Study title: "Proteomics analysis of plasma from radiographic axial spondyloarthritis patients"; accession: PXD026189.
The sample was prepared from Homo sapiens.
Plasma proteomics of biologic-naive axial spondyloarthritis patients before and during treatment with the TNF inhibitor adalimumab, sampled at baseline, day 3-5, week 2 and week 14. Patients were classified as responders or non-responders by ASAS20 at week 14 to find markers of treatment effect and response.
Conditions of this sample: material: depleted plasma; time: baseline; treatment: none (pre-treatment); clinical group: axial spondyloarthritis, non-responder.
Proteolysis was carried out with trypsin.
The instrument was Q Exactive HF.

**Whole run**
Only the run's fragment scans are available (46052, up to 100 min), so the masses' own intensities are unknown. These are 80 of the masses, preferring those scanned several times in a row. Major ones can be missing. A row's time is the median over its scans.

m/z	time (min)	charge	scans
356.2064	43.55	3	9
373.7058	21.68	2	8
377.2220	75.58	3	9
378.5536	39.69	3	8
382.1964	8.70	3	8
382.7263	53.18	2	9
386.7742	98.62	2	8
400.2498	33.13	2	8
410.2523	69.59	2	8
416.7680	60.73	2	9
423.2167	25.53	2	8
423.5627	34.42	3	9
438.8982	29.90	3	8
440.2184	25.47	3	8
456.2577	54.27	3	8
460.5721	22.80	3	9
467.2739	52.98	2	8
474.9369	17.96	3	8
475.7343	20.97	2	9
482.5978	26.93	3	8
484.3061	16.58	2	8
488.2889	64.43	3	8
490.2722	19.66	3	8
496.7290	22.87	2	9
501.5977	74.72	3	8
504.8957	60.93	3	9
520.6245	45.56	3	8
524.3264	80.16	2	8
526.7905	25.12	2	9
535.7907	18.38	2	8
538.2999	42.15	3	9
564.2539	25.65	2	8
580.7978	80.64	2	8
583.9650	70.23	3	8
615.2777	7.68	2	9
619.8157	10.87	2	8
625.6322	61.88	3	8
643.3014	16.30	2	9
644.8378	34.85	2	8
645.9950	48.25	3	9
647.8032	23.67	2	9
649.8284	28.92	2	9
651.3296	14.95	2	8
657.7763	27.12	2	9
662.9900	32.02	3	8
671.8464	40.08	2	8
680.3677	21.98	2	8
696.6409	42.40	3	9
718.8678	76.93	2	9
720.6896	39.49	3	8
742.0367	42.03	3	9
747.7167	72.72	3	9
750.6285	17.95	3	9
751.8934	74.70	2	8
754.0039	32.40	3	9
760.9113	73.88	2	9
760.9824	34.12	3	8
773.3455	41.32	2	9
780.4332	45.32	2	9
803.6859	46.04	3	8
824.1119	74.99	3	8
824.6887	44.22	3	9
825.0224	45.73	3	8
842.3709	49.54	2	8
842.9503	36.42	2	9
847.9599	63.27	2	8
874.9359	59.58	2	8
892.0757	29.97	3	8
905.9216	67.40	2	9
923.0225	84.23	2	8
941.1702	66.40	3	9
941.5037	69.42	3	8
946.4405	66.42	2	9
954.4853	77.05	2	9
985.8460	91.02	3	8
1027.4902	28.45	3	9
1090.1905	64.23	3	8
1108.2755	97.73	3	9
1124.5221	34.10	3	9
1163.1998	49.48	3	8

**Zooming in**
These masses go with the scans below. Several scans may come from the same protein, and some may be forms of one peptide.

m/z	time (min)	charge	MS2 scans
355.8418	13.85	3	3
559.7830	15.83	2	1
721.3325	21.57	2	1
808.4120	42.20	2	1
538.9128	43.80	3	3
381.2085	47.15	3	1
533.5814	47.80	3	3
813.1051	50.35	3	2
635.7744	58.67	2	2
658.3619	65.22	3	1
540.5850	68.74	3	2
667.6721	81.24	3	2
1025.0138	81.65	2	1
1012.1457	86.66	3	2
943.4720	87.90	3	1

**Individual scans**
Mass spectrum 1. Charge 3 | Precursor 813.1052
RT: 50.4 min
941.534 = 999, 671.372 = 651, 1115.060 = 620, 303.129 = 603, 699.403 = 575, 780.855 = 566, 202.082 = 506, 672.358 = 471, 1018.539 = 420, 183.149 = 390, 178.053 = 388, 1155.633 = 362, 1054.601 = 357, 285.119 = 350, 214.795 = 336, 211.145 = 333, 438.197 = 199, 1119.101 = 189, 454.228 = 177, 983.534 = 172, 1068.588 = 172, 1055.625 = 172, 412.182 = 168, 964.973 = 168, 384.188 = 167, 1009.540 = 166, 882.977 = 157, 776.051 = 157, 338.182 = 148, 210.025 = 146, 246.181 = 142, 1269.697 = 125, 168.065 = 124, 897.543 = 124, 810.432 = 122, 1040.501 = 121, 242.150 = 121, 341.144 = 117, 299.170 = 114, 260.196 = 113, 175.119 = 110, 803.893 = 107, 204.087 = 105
Rank 1: SNTVASLHTEKNTLELSN(-17.03)GVIVK
Confidence: 0.35
Next best: none close
Source protein: Apolipoprotein B-100 (APOB, P04114), if the peptide is right
Identified fragments: 246.18: y2; 699.40: y7; 941.53: y9; 1054.60: y10; 1269.70: y12; 882.98: y16(2+); 202.08: b2; 303.13: b3; 1040.50: b10; 1009.54: y19-H2O(2+); 285.12: b3-H2O; 384.19: b4-H2O; 338.18: internal SLH; 341.14: internal SN(-17.03)GV

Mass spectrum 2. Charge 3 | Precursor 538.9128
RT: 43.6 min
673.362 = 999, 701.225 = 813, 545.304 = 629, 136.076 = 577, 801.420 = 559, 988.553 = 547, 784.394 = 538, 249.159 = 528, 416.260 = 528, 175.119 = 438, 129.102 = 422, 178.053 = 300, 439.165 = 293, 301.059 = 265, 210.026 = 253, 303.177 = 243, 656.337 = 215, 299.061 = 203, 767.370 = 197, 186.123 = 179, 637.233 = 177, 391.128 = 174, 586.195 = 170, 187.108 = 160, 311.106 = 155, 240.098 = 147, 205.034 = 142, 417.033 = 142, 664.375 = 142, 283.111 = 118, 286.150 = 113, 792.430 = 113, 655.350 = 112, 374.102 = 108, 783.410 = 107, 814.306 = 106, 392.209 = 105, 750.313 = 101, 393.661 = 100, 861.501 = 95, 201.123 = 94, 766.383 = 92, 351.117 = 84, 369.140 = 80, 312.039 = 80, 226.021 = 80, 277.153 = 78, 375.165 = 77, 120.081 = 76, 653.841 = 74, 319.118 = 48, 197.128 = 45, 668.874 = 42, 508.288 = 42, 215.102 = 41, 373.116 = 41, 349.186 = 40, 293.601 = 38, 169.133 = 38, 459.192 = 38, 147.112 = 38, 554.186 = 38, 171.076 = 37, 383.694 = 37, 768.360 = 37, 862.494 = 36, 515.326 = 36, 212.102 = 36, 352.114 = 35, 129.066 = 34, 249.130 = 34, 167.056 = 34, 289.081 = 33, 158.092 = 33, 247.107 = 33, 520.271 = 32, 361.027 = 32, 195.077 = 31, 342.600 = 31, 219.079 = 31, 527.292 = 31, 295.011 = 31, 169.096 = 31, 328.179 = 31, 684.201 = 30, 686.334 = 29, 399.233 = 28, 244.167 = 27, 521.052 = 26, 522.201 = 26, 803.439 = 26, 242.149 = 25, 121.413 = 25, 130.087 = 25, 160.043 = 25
Rank 1: M(+15.99)YQM(+15.99)DIQQELQR
Confidence: 0.99
Next best: none close
Source protein: Apolipoprotein B-100 (APOB, P04114)
Identified fragments: 175.12: y1; 303.18: y2; 416.26: y3; 545.30: y4; 673.36: y5; 801.42: y6; 311.11: b2; 439.17: b3; 586.20: b4; 701.23: b5; 814.31: b6; 158.09: y1-NH3; 286.15: y2-NH3; 399.23: y3-NH3; 527.29: y4-H2O; 655.35: y5-H2O; 656.34: y5-NH3; 328.18: y5-H2O(2+); 783.41: y6-H2O; 784.39: y6-NH3; 392.21: y6-H2O(2+); 247.11: b2-CH4SO; 375.17: b3-CH4SO; 522.20: b4-CH4SO; 684.20: b5-NH3; 750.31: b6-CH4SO; 283.11: a2; 242.15: internal IQ; 391.13: internal QM(+15.99)D; 136.08: imm Y

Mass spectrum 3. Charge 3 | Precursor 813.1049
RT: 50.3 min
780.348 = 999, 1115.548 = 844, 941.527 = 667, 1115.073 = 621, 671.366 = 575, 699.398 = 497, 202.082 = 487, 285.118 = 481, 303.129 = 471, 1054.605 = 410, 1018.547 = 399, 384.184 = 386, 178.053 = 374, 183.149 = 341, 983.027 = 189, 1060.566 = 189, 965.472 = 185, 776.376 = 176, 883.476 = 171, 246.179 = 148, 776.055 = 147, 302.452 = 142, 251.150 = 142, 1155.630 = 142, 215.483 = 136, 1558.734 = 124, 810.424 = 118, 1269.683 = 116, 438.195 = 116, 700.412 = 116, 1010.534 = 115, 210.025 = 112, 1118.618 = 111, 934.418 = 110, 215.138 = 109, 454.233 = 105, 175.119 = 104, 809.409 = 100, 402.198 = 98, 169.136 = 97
Rank 1: SNTVASLHTEKNTLELSN(-17.03)GVIVK
Confidence: 0.35
Next best: none close
Source protein: Apolipoprotein B-100 (APOB, P04114), if the peptide is right
Identified fragments: 246.18: y2; 699.40: y7; 941.53: y9; 1054.61: y10; 1269.68: y12; 983.03: y18(2+); 1018.55: y19(2+); 1118.62: y21(2+); 202.08: b2; 303.13: b3; 402.20: b4; 285.12: b3-H2O; 384.18: b4-H2O; 215.14: internal TL; 251.15: internal LH

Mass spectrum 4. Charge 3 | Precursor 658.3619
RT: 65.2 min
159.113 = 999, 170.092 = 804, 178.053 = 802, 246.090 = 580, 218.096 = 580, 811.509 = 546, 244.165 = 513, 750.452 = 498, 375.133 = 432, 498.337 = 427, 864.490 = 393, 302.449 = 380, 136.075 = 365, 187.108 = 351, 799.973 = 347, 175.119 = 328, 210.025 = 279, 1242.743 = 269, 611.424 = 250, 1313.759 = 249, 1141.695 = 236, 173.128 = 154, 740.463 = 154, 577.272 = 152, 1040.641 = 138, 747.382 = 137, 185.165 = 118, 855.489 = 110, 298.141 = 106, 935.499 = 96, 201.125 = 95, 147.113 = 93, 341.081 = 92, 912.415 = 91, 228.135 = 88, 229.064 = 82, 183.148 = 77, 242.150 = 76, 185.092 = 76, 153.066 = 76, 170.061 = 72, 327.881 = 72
Rank 1: NMEVSVATTTKAQ(+0.98)IPILR
Confidence: 0.99
Next best: none close
Source protein: Apolipoprotein B-100 (APOB, P04114)
Identified fragments: 175.12: y1; 498.34: y4; 611.42: y5; 740.46: y6; 811.51: y7; 1040.64: y9; 1141.70: y10; 1242.74: y11; 1313.76: y12; 750.45: y14(2+); 799.97: y15(2+); 864.49: y16(2+); 246.09: b2; 375.13: b3; 855.49: y16-H2O(2+); 229.06: b2-NH3; 218.10: a2; 159.11: internal VS-CO; 187.11: internal VS

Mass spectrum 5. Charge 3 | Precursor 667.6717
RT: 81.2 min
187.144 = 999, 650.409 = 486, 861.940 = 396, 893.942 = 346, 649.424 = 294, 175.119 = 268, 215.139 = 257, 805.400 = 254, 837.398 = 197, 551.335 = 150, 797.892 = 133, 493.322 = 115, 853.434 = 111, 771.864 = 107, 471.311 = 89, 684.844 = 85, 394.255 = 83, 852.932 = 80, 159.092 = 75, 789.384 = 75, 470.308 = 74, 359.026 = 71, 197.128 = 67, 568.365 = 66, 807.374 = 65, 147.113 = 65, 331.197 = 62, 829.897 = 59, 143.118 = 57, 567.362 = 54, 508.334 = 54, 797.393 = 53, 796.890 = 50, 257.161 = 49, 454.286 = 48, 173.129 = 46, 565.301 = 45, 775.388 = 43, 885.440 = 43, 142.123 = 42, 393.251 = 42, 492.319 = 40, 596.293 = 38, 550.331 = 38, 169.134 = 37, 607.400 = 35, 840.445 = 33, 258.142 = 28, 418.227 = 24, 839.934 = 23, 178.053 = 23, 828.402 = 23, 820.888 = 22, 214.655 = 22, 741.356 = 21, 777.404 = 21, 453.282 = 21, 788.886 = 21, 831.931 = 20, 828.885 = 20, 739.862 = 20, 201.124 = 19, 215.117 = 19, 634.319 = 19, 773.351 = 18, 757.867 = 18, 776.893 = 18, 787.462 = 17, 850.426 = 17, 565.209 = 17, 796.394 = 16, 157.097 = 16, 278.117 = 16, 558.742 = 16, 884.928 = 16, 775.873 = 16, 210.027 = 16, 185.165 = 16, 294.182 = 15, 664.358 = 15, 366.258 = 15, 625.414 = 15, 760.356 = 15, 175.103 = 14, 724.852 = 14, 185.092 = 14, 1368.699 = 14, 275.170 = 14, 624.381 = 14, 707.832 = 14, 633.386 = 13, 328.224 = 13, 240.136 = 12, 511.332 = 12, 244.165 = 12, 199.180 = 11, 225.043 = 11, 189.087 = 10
Rank 1: unidentified

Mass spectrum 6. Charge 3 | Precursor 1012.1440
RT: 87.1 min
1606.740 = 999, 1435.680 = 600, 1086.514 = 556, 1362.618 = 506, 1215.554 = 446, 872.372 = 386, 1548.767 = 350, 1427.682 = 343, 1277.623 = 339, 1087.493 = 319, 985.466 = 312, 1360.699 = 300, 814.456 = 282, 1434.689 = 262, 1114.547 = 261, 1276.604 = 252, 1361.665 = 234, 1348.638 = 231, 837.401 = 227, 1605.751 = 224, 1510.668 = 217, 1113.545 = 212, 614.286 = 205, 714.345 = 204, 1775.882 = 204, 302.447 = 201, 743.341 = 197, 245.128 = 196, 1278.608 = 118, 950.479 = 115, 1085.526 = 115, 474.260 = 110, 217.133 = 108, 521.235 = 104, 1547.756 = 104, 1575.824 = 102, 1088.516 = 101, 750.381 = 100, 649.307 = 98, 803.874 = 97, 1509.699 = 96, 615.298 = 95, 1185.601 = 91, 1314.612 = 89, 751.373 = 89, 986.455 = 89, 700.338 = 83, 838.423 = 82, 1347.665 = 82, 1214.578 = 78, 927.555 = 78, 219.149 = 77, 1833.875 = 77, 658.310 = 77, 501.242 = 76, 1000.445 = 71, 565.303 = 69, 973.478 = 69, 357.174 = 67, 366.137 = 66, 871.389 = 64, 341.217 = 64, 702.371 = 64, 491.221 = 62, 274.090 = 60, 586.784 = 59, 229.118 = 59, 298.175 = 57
Rank 1: YDKNQDVHSINLPFFETLQ(+0.98)EYFER picked at isotope +1
Confidence: 0.90
Next best: none close
Source protein: Apolipoprotein B-100 (APOB, P04114)
Identified fragments: 614.29: y4; 743.34: y5; 872.37: y6; 985.47: y7; 1086.51: y8; 1215.55: y9; 1362.62: y10; 1509.70: y11; 1606.74: y12; 803.87: y12(2+); 1833.88: y14; 1435.68: y23(2+); 521.24: b4; 1000.45: b8; 1087.49: b9; 1314.61: b11; 1427.68: b12; 714.35: b12(2+); 217.13: internal PF-CO; 245.13: internal PF; 341.22: internal INL

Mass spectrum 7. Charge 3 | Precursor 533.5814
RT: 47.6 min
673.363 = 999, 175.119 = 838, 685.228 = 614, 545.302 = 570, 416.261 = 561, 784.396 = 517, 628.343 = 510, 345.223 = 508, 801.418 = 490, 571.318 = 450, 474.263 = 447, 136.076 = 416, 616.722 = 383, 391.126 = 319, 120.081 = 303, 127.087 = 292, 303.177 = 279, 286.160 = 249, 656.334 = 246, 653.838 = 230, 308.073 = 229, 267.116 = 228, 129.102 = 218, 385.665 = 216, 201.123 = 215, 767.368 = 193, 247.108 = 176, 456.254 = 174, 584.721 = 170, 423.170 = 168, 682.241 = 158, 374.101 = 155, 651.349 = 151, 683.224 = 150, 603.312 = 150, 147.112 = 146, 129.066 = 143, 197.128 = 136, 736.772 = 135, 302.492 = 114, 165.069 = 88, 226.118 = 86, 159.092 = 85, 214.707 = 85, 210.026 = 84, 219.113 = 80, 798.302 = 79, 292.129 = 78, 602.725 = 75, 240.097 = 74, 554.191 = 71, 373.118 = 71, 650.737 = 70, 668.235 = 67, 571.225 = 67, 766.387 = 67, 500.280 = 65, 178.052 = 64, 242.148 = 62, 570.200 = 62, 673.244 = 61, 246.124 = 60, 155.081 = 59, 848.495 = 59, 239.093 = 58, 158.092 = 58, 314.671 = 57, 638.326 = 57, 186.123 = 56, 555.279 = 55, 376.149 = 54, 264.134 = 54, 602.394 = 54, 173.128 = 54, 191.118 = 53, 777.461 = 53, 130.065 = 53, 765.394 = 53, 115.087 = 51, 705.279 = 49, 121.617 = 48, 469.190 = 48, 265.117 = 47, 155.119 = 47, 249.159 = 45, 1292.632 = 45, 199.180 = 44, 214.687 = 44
Relative to scan 2, the neutral mass is about 15.99 Da lighter. The peaks in common include scan 2's y1, y2, y3, y4, y5 and y6. Shifted by that mass: scan 2's b3 to 423.17, b4 to 570.20, b5 to 685.23, b6 to 798.30.
Rank 1: MYQM(+15.99)DIQQELQR
Confidence: 0.90
Next best: M(+15.99)YQMDIQQELQR (0.10)
Source protein: Apolipoprotein B-100 (APOB, P04114)
Identified fragments under the best match: 175.12: y1; 303.18: y2; 416.26: y3; 545.30: y4; 673.36: y5; 801.42: y6; 423.17: b3; 570.20: b4; 685.23: b5; 798.30: b6; 158.09: y1-NH3; 656.33: y5-NH3; 784.40: y6-NH3; 267.12: a2; 376.15: internal M(+15.99)DI; 391.13: internal QM(+15.99)D; 554.19: internal YQM(+15.99)D; 136.08: imm Y

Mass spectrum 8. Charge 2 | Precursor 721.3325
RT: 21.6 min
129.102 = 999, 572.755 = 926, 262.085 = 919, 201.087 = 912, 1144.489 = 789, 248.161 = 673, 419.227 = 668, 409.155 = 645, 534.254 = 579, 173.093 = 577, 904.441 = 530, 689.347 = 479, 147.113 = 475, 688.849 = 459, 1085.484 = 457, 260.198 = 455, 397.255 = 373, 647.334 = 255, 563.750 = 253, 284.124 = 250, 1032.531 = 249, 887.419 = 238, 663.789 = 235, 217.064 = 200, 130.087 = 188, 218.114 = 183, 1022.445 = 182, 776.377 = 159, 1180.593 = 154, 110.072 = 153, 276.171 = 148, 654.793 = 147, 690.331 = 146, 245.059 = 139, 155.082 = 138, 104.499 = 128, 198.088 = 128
Rank 1: M(+15.99)NFKQELN(+0.98)GNTK picked at isotope +1
Confidence: 0.60
Next best: none close
Source protein: Apolipoprotein B-100 (APOB, P04114), if the peptide is right
Identified fragments: 147.11: y1; 248.16: y2; 419.23: y4; 534.25: y5; 647.33: y6; 776.38: y7; 904.44: y8; 1032.53: y9; 262.09: b2; 409.16: b3; 129.10: y1-H2O; 130.09: y1-NH3; 887.42: y8-NH3; 198.09: b2-CH4SO; 245.06: b2-NH3; 688.85: precursor-CH4SO(2+); 276.17: internal FK; 689.35: precursor-CH4SO(2+) M+1

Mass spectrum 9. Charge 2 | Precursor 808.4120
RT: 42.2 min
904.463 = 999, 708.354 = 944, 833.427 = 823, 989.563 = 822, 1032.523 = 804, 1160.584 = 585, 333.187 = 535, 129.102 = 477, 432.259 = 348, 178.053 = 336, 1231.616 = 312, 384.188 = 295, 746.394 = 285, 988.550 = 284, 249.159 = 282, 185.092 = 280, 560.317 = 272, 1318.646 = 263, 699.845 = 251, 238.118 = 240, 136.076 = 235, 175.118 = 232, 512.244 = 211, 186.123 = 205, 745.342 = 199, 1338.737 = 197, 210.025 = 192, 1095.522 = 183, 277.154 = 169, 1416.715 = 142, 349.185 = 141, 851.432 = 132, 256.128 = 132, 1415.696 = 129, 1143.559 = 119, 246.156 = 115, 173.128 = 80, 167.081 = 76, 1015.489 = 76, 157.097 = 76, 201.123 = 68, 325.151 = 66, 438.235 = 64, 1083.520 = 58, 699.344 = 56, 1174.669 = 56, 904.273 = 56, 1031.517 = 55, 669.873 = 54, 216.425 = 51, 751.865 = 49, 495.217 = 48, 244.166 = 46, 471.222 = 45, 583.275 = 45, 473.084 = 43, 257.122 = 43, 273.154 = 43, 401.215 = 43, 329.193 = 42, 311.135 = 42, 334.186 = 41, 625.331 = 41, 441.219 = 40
Rank 1: LSPSAQQASWQVSAR
Confidence: 0.99
Next best: none close
Source protein: Apolipoprotein B-100 (APOB, P04114)
Identified fragments: 175.12: y1; 246.16: y2; 333.19: y3; 432.26: y4; 560.32: y5; 746.39: y6; 833.43: y7; 904.46: y8; 1032.52: y9; 1160.58: y10; 1231.62: y11; 1318.65: y12; 1415.70: y13; 708.35: y13(2+); 751.87: y14(2+); 201.12: b2; 1015.49: y9-NH3; 1143.56: y10-NH3; 699.34: y13-H2O(2+); 699.85: y13-NH3(2+); 438.24: b5-H2O; 173.13: a2; 157.10: internal SP-CO; 167.08: internal SP-H2O; 185.09: internal SP; 238.12: internal PSA-H2O; 256.13: internal PSA; 257.12: internal QQ; 384.19: internal PSAQ; 512.24: internal PSAQQ

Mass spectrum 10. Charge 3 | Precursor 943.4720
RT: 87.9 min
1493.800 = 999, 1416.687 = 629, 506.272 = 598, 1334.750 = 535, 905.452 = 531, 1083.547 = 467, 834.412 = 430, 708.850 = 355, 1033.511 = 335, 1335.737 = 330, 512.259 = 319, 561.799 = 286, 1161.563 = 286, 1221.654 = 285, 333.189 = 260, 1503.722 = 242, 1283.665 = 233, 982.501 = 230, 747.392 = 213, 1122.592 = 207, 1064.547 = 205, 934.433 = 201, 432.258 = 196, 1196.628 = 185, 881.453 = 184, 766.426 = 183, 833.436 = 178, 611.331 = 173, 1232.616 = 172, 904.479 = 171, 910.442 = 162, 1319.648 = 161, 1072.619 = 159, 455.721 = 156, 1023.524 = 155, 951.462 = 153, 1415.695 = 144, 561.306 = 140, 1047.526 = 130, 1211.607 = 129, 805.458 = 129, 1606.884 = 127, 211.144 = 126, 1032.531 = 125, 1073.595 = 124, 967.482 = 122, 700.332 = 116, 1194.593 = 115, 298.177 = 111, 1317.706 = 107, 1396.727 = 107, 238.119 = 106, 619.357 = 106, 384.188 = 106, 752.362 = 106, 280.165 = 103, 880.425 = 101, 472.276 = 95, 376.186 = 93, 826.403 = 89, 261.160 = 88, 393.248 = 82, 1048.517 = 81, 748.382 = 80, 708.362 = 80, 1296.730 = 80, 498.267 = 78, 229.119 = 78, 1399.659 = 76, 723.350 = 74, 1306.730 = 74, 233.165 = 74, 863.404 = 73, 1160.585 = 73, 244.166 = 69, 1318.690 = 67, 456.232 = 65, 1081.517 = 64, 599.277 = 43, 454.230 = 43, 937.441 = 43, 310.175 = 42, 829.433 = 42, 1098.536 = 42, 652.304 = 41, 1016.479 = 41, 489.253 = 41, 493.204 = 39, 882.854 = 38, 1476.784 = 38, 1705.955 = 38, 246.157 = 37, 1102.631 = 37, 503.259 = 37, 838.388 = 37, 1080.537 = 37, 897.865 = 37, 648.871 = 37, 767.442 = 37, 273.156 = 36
Rank 1: IDFLNNYALFLSPSAQQASWQ(+0.98)VSAR picked at isotope +1
Confidence: 0.90
Next best: none close
Source protein: Apolipoprotein B-100 (APOB, P04114)
Identified fragments: 246.16: y2; 333.19: y3; 432.26: y4; 561.31: y5; 834.41: y7; 905.45: y8; 1033.51: y9; 1161.56: y10; 1232.62: y11; 1319.65: y12; 1416.69: y13; 708.85: y13(2+); 1503.72: y14; 752.36: y14(2+); 229.12: b2; 376.19: b3; 880.43: b7; 951.46: b8; 1064.55: b9; 1211.61: b10; 1016.48: y9-NH3; 1399.66: y13-NH3; 700.33: b6-NH3; 863.40: b7-NH3; 934.43: b8-NH3; 1047.53: b9-NH3; 1194.59: b10-NH3; 280.17: internal LSP-H2O; 298.18: internal LSP; 384.19: internal PSAQ

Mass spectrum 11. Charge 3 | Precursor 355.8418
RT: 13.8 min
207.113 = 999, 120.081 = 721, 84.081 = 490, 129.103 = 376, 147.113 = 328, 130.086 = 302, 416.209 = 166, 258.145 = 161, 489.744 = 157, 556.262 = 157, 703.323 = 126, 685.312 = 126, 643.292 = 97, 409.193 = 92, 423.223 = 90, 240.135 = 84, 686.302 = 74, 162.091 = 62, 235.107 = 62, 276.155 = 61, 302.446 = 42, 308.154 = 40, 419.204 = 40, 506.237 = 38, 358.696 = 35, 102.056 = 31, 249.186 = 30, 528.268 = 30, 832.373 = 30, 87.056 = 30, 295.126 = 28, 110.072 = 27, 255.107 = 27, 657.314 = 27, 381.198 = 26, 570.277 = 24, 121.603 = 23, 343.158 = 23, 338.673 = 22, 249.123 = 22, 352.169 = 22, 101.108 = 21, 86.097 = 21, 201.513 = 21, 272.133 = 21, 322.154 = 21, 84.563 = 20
Rank 1: SFDRHFEK
Confidence: 0.99
Next best: none close
Source protein: Apolipoprotein B-100 (APOB, P04114)
Identified fragments: 147.11: y1; 276.16: y2; 423.22: y3; 358.70: y5(2+); 416.21: y6(2+); 489.74: y7(2+); 235.11: b2; 506.24: b4; 643.29: b5; 322.15: b5(2+); 129.10: y1-H2O; 130.09: y1-NH3; 258.15: y2-H2O; 272.13: y4-NH3(2+); 207.11: a2; 409.19: internal DRH; 419.20: internal FDR; 556.26: internal FDRH; 570.28: internal RHFE; 84.08: imm K-NH3; 101.11: imm K; 102.06: imm E; 110.07: imm H; 120.08: imm F

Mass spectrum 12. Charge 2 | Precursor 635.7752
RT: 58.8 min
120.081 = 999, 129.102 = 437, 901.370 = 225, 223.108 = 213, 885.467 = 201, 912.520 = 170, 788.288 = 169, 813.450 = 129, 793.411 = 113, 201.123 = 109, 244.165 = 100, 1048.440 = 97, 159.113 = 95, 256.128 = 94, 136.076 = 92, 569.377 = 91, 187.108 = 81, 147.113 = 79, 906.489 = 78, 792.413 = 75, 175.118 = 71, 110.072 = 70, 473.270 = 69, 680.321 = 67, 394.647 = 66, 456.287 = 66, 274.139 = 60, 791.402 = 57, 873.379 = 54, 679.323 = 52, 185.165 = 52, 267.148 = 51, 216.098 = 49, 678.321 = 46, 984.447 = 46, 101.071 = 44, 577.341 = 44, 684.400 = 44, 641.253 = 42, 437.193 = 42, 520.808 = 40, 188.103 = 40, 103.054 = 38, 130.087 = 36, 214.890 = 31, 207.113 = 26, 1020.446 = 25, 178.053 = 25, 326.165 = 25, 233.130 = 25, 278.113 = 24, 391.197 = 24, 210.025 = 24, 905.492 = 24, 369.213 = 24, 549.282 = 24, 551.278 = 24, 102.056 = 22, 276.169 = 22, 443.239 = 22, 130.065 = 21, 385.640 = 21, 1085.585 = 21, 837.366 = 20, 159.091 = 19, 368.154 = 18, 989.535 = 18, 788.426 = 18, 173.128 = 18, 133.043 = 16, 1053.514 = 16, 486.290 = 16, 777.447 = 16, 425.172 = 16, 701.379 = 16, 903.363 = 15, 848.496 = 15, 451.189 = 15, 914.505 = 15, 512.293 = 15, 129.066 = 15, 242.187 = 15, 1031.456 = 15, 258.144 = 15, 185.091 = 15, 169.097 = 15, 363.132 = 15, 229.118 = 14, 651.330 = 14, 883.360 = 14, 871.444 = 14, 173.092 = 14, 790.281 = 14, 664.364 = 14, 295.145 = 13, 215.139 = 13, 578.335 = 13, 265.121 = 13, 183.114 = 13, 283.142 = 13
Rank 1: TEHGSEM(+15.99)LFFG
Confidence: 0.99
Next best: none close
Source protein: Apolipoprotein B-100 (APOB, P04114)
Identified fragments: 223.11: y2; 368.15: b3; 641.25: b6; 788.29: b7; 394.65: b7(2+); 901.37: b8; 451.19: b8(2+); 1048.44: b9; 385.64: b7-H2O(2+); 883.36: b8-H2O; 984.45: b9-CH4SO; 873.38: a8; 1020.45: a9; 102.06: imm E; 110.07: imm H; 120.08: imm F

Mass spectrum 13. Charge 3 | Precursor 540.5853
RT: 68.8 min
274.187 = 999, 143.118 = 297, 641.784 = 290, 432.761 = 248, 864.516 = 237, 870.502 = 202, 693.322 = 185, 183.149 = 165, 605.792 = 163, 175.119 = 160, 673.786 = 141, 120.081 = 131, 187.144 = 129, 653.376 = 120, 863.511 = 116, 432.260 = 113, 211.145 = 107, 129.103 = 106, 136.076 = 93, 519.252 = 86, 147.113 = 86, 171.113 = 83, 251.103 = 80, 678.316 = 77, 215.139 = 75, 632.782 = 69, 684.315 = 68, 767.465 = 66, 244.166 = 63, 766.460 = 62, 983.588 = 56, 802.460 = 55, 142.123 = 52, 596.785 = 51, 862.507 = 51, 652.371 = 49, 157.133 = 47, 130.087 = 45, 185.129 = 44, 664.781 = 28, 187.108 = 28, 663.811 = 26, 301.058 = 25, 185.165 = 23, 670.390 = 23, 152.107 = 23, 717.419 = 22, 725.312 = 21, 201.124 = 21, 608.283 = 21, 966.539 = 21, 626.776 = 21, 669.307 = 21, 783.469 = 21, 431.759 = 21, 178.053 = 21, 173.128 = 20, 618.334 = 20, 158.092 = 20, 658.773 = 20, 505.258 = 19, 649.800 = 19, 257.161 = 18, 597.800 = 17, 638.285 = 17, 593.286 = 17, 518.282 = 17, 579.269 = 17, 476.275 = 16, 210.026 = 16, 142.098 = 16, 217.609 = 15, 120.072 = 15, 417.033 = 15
Rank 1: no peptide assigned

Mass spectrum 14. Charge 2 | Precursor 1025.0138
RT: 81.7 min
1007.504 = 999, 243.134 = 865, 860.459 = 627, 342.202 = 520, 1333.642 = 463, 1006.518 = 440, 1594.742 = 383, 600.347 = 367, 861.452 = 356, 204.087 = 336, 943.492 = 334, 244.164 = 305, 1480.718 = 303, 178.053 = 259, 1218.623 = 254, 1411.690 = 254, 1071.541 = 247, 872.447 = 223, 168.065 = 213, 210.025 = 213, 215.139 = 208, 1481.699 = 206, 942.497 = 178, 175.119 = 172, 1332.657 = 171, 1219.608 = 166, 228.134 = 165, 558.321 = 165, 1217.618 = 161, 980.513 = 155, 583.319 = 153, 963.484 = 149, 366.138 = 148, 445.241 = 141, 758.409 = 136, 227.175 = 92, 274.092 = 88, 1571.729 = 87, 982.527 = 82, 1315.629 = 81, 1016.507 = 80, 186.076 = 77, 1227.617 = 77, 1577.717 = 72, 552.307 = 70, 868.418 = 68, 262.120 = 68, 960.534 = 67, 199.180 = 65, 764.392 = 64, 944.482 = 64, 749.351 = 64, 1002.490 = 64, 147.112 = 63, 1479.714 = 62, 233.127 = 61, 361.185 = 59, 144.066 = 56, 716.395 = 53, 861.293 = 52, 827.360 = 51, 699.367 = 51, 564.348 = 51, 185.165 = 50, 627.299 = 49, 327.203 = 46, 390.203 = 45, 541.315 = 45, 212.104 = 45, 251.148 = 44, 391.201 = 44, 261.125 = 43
Rank 1: LEVLNFDFQANAQ(+0.98)LSNPK
Confidence: 0.95
Next best: none close
Source protein: Apolipoprotein B-100 (APOB, P04114)
Identified fragments: 147.11: y1; 244.16: y2; 445.24: y4; 558.32: y5; 758.41: y7; 872.45: y8; 943.49: y9; 1071.54: y10; 1218.62: y11; 1333.64: y12; 1480.72: y13; 1594.74: y14; 243.13: b2; 342.20: b3; 716.40: b6; 1315.63: y12-H2O; 1577.72: y14-NH3; 552.31: b5-NH3; 699.37: b6-NH3; 215.14: a2; 1016.51: precursor-NH3(2+); 327.20: internal VLN

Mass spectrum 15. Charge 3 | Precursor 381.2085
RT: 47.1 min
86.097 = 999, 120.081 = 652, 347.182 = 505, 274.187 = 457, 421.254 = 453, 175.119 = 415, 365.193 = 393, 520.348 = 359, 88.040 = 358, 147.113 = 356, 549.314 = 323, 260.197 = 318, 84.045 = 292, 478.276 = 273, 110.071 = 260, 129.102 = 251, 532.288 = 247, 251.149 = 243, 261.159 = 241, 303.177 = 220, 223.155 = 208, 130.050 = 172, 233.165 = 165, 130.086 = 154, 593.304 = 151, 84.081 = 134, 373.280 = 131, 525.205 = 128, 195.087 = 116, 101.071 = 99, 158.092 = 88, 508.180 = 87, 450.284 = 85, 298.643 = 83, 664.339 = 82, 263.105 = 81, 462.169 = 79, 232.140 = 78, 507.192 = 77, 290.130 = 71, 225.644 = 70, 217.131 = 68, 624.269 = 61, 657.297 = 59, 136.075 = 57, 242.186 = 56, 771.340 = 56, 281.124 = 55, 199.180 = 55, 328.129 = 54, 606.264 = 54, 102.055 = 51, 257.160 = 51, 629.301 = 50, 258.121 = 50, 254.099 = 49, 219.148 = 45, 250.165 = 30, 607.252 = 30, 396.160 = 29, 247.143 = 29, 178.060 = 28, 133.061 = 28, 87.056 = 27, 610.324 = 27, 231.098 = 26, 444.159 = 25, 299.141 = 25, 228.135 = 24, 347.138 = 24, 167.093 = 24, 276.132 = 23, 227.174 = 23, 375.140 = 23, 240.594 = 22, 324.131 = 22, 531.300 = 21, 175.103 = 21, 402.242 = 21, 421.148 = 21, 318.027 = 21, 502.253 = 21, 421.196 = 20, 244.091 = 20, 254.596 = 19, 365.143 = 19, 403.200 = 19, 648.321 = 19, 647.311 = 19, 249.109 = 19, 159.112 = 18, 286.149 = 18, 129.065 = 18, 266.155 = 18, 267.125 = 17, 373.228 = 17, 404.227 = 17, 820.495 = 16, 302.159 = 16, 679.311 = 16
Rank 1: HINIDQFVR
Confidence: 0.99
Next best: none close
Source protein: Apolipoprotein B-100 (APOB, P04114)
Identified fragments: 175.12: y1; 274.19: y2; 421.25: y3; 549.31: y4; 664.34: y5; 251.15: b2; 365.19: b3; 478.28: b4; 593.30: b5; 158.09: y1-NH3; 257.16: y2-NH3; 404.23: y3-NH3; 531.30: y4-H2O; 532.29: y4-NH3; 647.31: y5-NH3; 347.18: b3-H2O; 223.16: a2; 450.28: a4; 219.15: internal FV-CO; 228.14: internal IN; 244.09: internal DQ; 247.14: internal FV; 276.13: internal QF; 84.05: imm Q-NH3; 86.10: imm L/I; 87.06: imm N; 88.04: imm D; 101.07: imm Q; 110.07: imm H; 120.08: imm F

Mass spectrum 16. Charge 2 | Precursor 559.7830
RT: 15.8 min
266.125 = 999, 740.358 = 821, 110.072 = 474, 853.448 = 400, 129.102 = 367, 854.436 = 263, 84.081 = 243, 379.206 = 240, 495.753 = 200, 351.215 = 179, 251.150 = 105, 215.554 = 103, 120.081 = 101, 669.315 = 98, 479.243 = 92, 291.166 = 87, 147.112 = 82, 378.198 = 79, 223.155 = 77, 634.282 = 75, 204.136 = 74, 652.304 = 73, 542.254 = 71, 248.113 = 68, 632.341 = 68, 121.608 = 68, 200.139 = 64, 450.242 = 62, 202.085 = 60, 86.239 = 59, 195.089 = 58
Rank 1: AGHIAW(+3.99)TSSGK
Confidence: 0.90
Next best: none close
Source protein: Apolipoprotein B-100 (APOB, P04114)
Identified fragments: 147.11: y1; 204.14: y2; 291.17: y3; 378.20: y4; 479.24: y5; 669.32: y6; 740.36: y7; 853.45: y8; 495.75: y9(2+); 266.13: b3; 379.21: b4; 450.24: b5; 129.10: y1-H2O; 652.30: y6-NH3; 248.11: b3-H2O; 351.22: a4; 195.09: internal GH; 223.16: internal HI-CO; 251.15: internal HI; 84.08: imm K-NH3; 110.07: imm H

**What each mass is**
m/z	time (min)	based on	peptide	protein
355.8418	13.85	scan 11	SFDRHFEK	APOB
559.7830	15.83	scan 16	AGHIAW(+3.99)TSSGK	APOB
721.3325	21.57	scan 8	M(+15.99)NFKQELN(+0.98)GNTK picked at isotope +1 (uncertain)	APOB, if the peptide is right
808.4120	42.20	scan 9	LSPSAQQASWQVSAR	APOB
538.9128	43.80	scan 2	M(+15.99)YQM(+15.99)DIQQELQR	APOB
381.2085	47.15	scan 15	HINIDQFVR	APOB
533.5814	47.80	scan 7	MYQM(+15.99)DIQQELQR (site uncertain)	APOB
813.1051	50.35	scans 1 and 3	SNTVASLHTEKNTLELSN(-17.03)GVIVK (only a guess)	APOB, if the peptide is right
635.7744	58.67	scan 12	TEHGSEM(+15.99)LFFG	APOB
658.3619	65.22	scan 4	NMEVSVATTTKAQ(+0.98)IPILR	APOB
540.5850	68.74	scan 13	unlabelled	-
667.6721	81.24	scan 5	unlabelled	-
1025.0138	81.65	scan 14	LEVLNFDFQANAQ(+0.98)LSNPK	APOB
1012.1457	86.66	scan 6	YDKNQDVHSINLPFFETLQ(+0.98)EYFER picked at isotope +1	APOB
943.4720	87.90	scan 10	IDFLNNYALFLSPSAQQASWQ(+0.98)VSAR picked at isotope +1	APOB

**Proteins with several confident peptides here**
- Scans 2, 4, 6, 7, 9, 10, 11, 12, 14, 15 and 16: 10 peptides of Apolipoprotein B-100 (APOB, P04114). These scans cover residues 2060-2083, 2101-2109, 2523-2534, 2801-2818, 2837-2847, 2916-2926, 3068-3092, 3203-3210 and 3420-3437 of its 4563 residues. Scans 1, 3 and 8 may belong here too.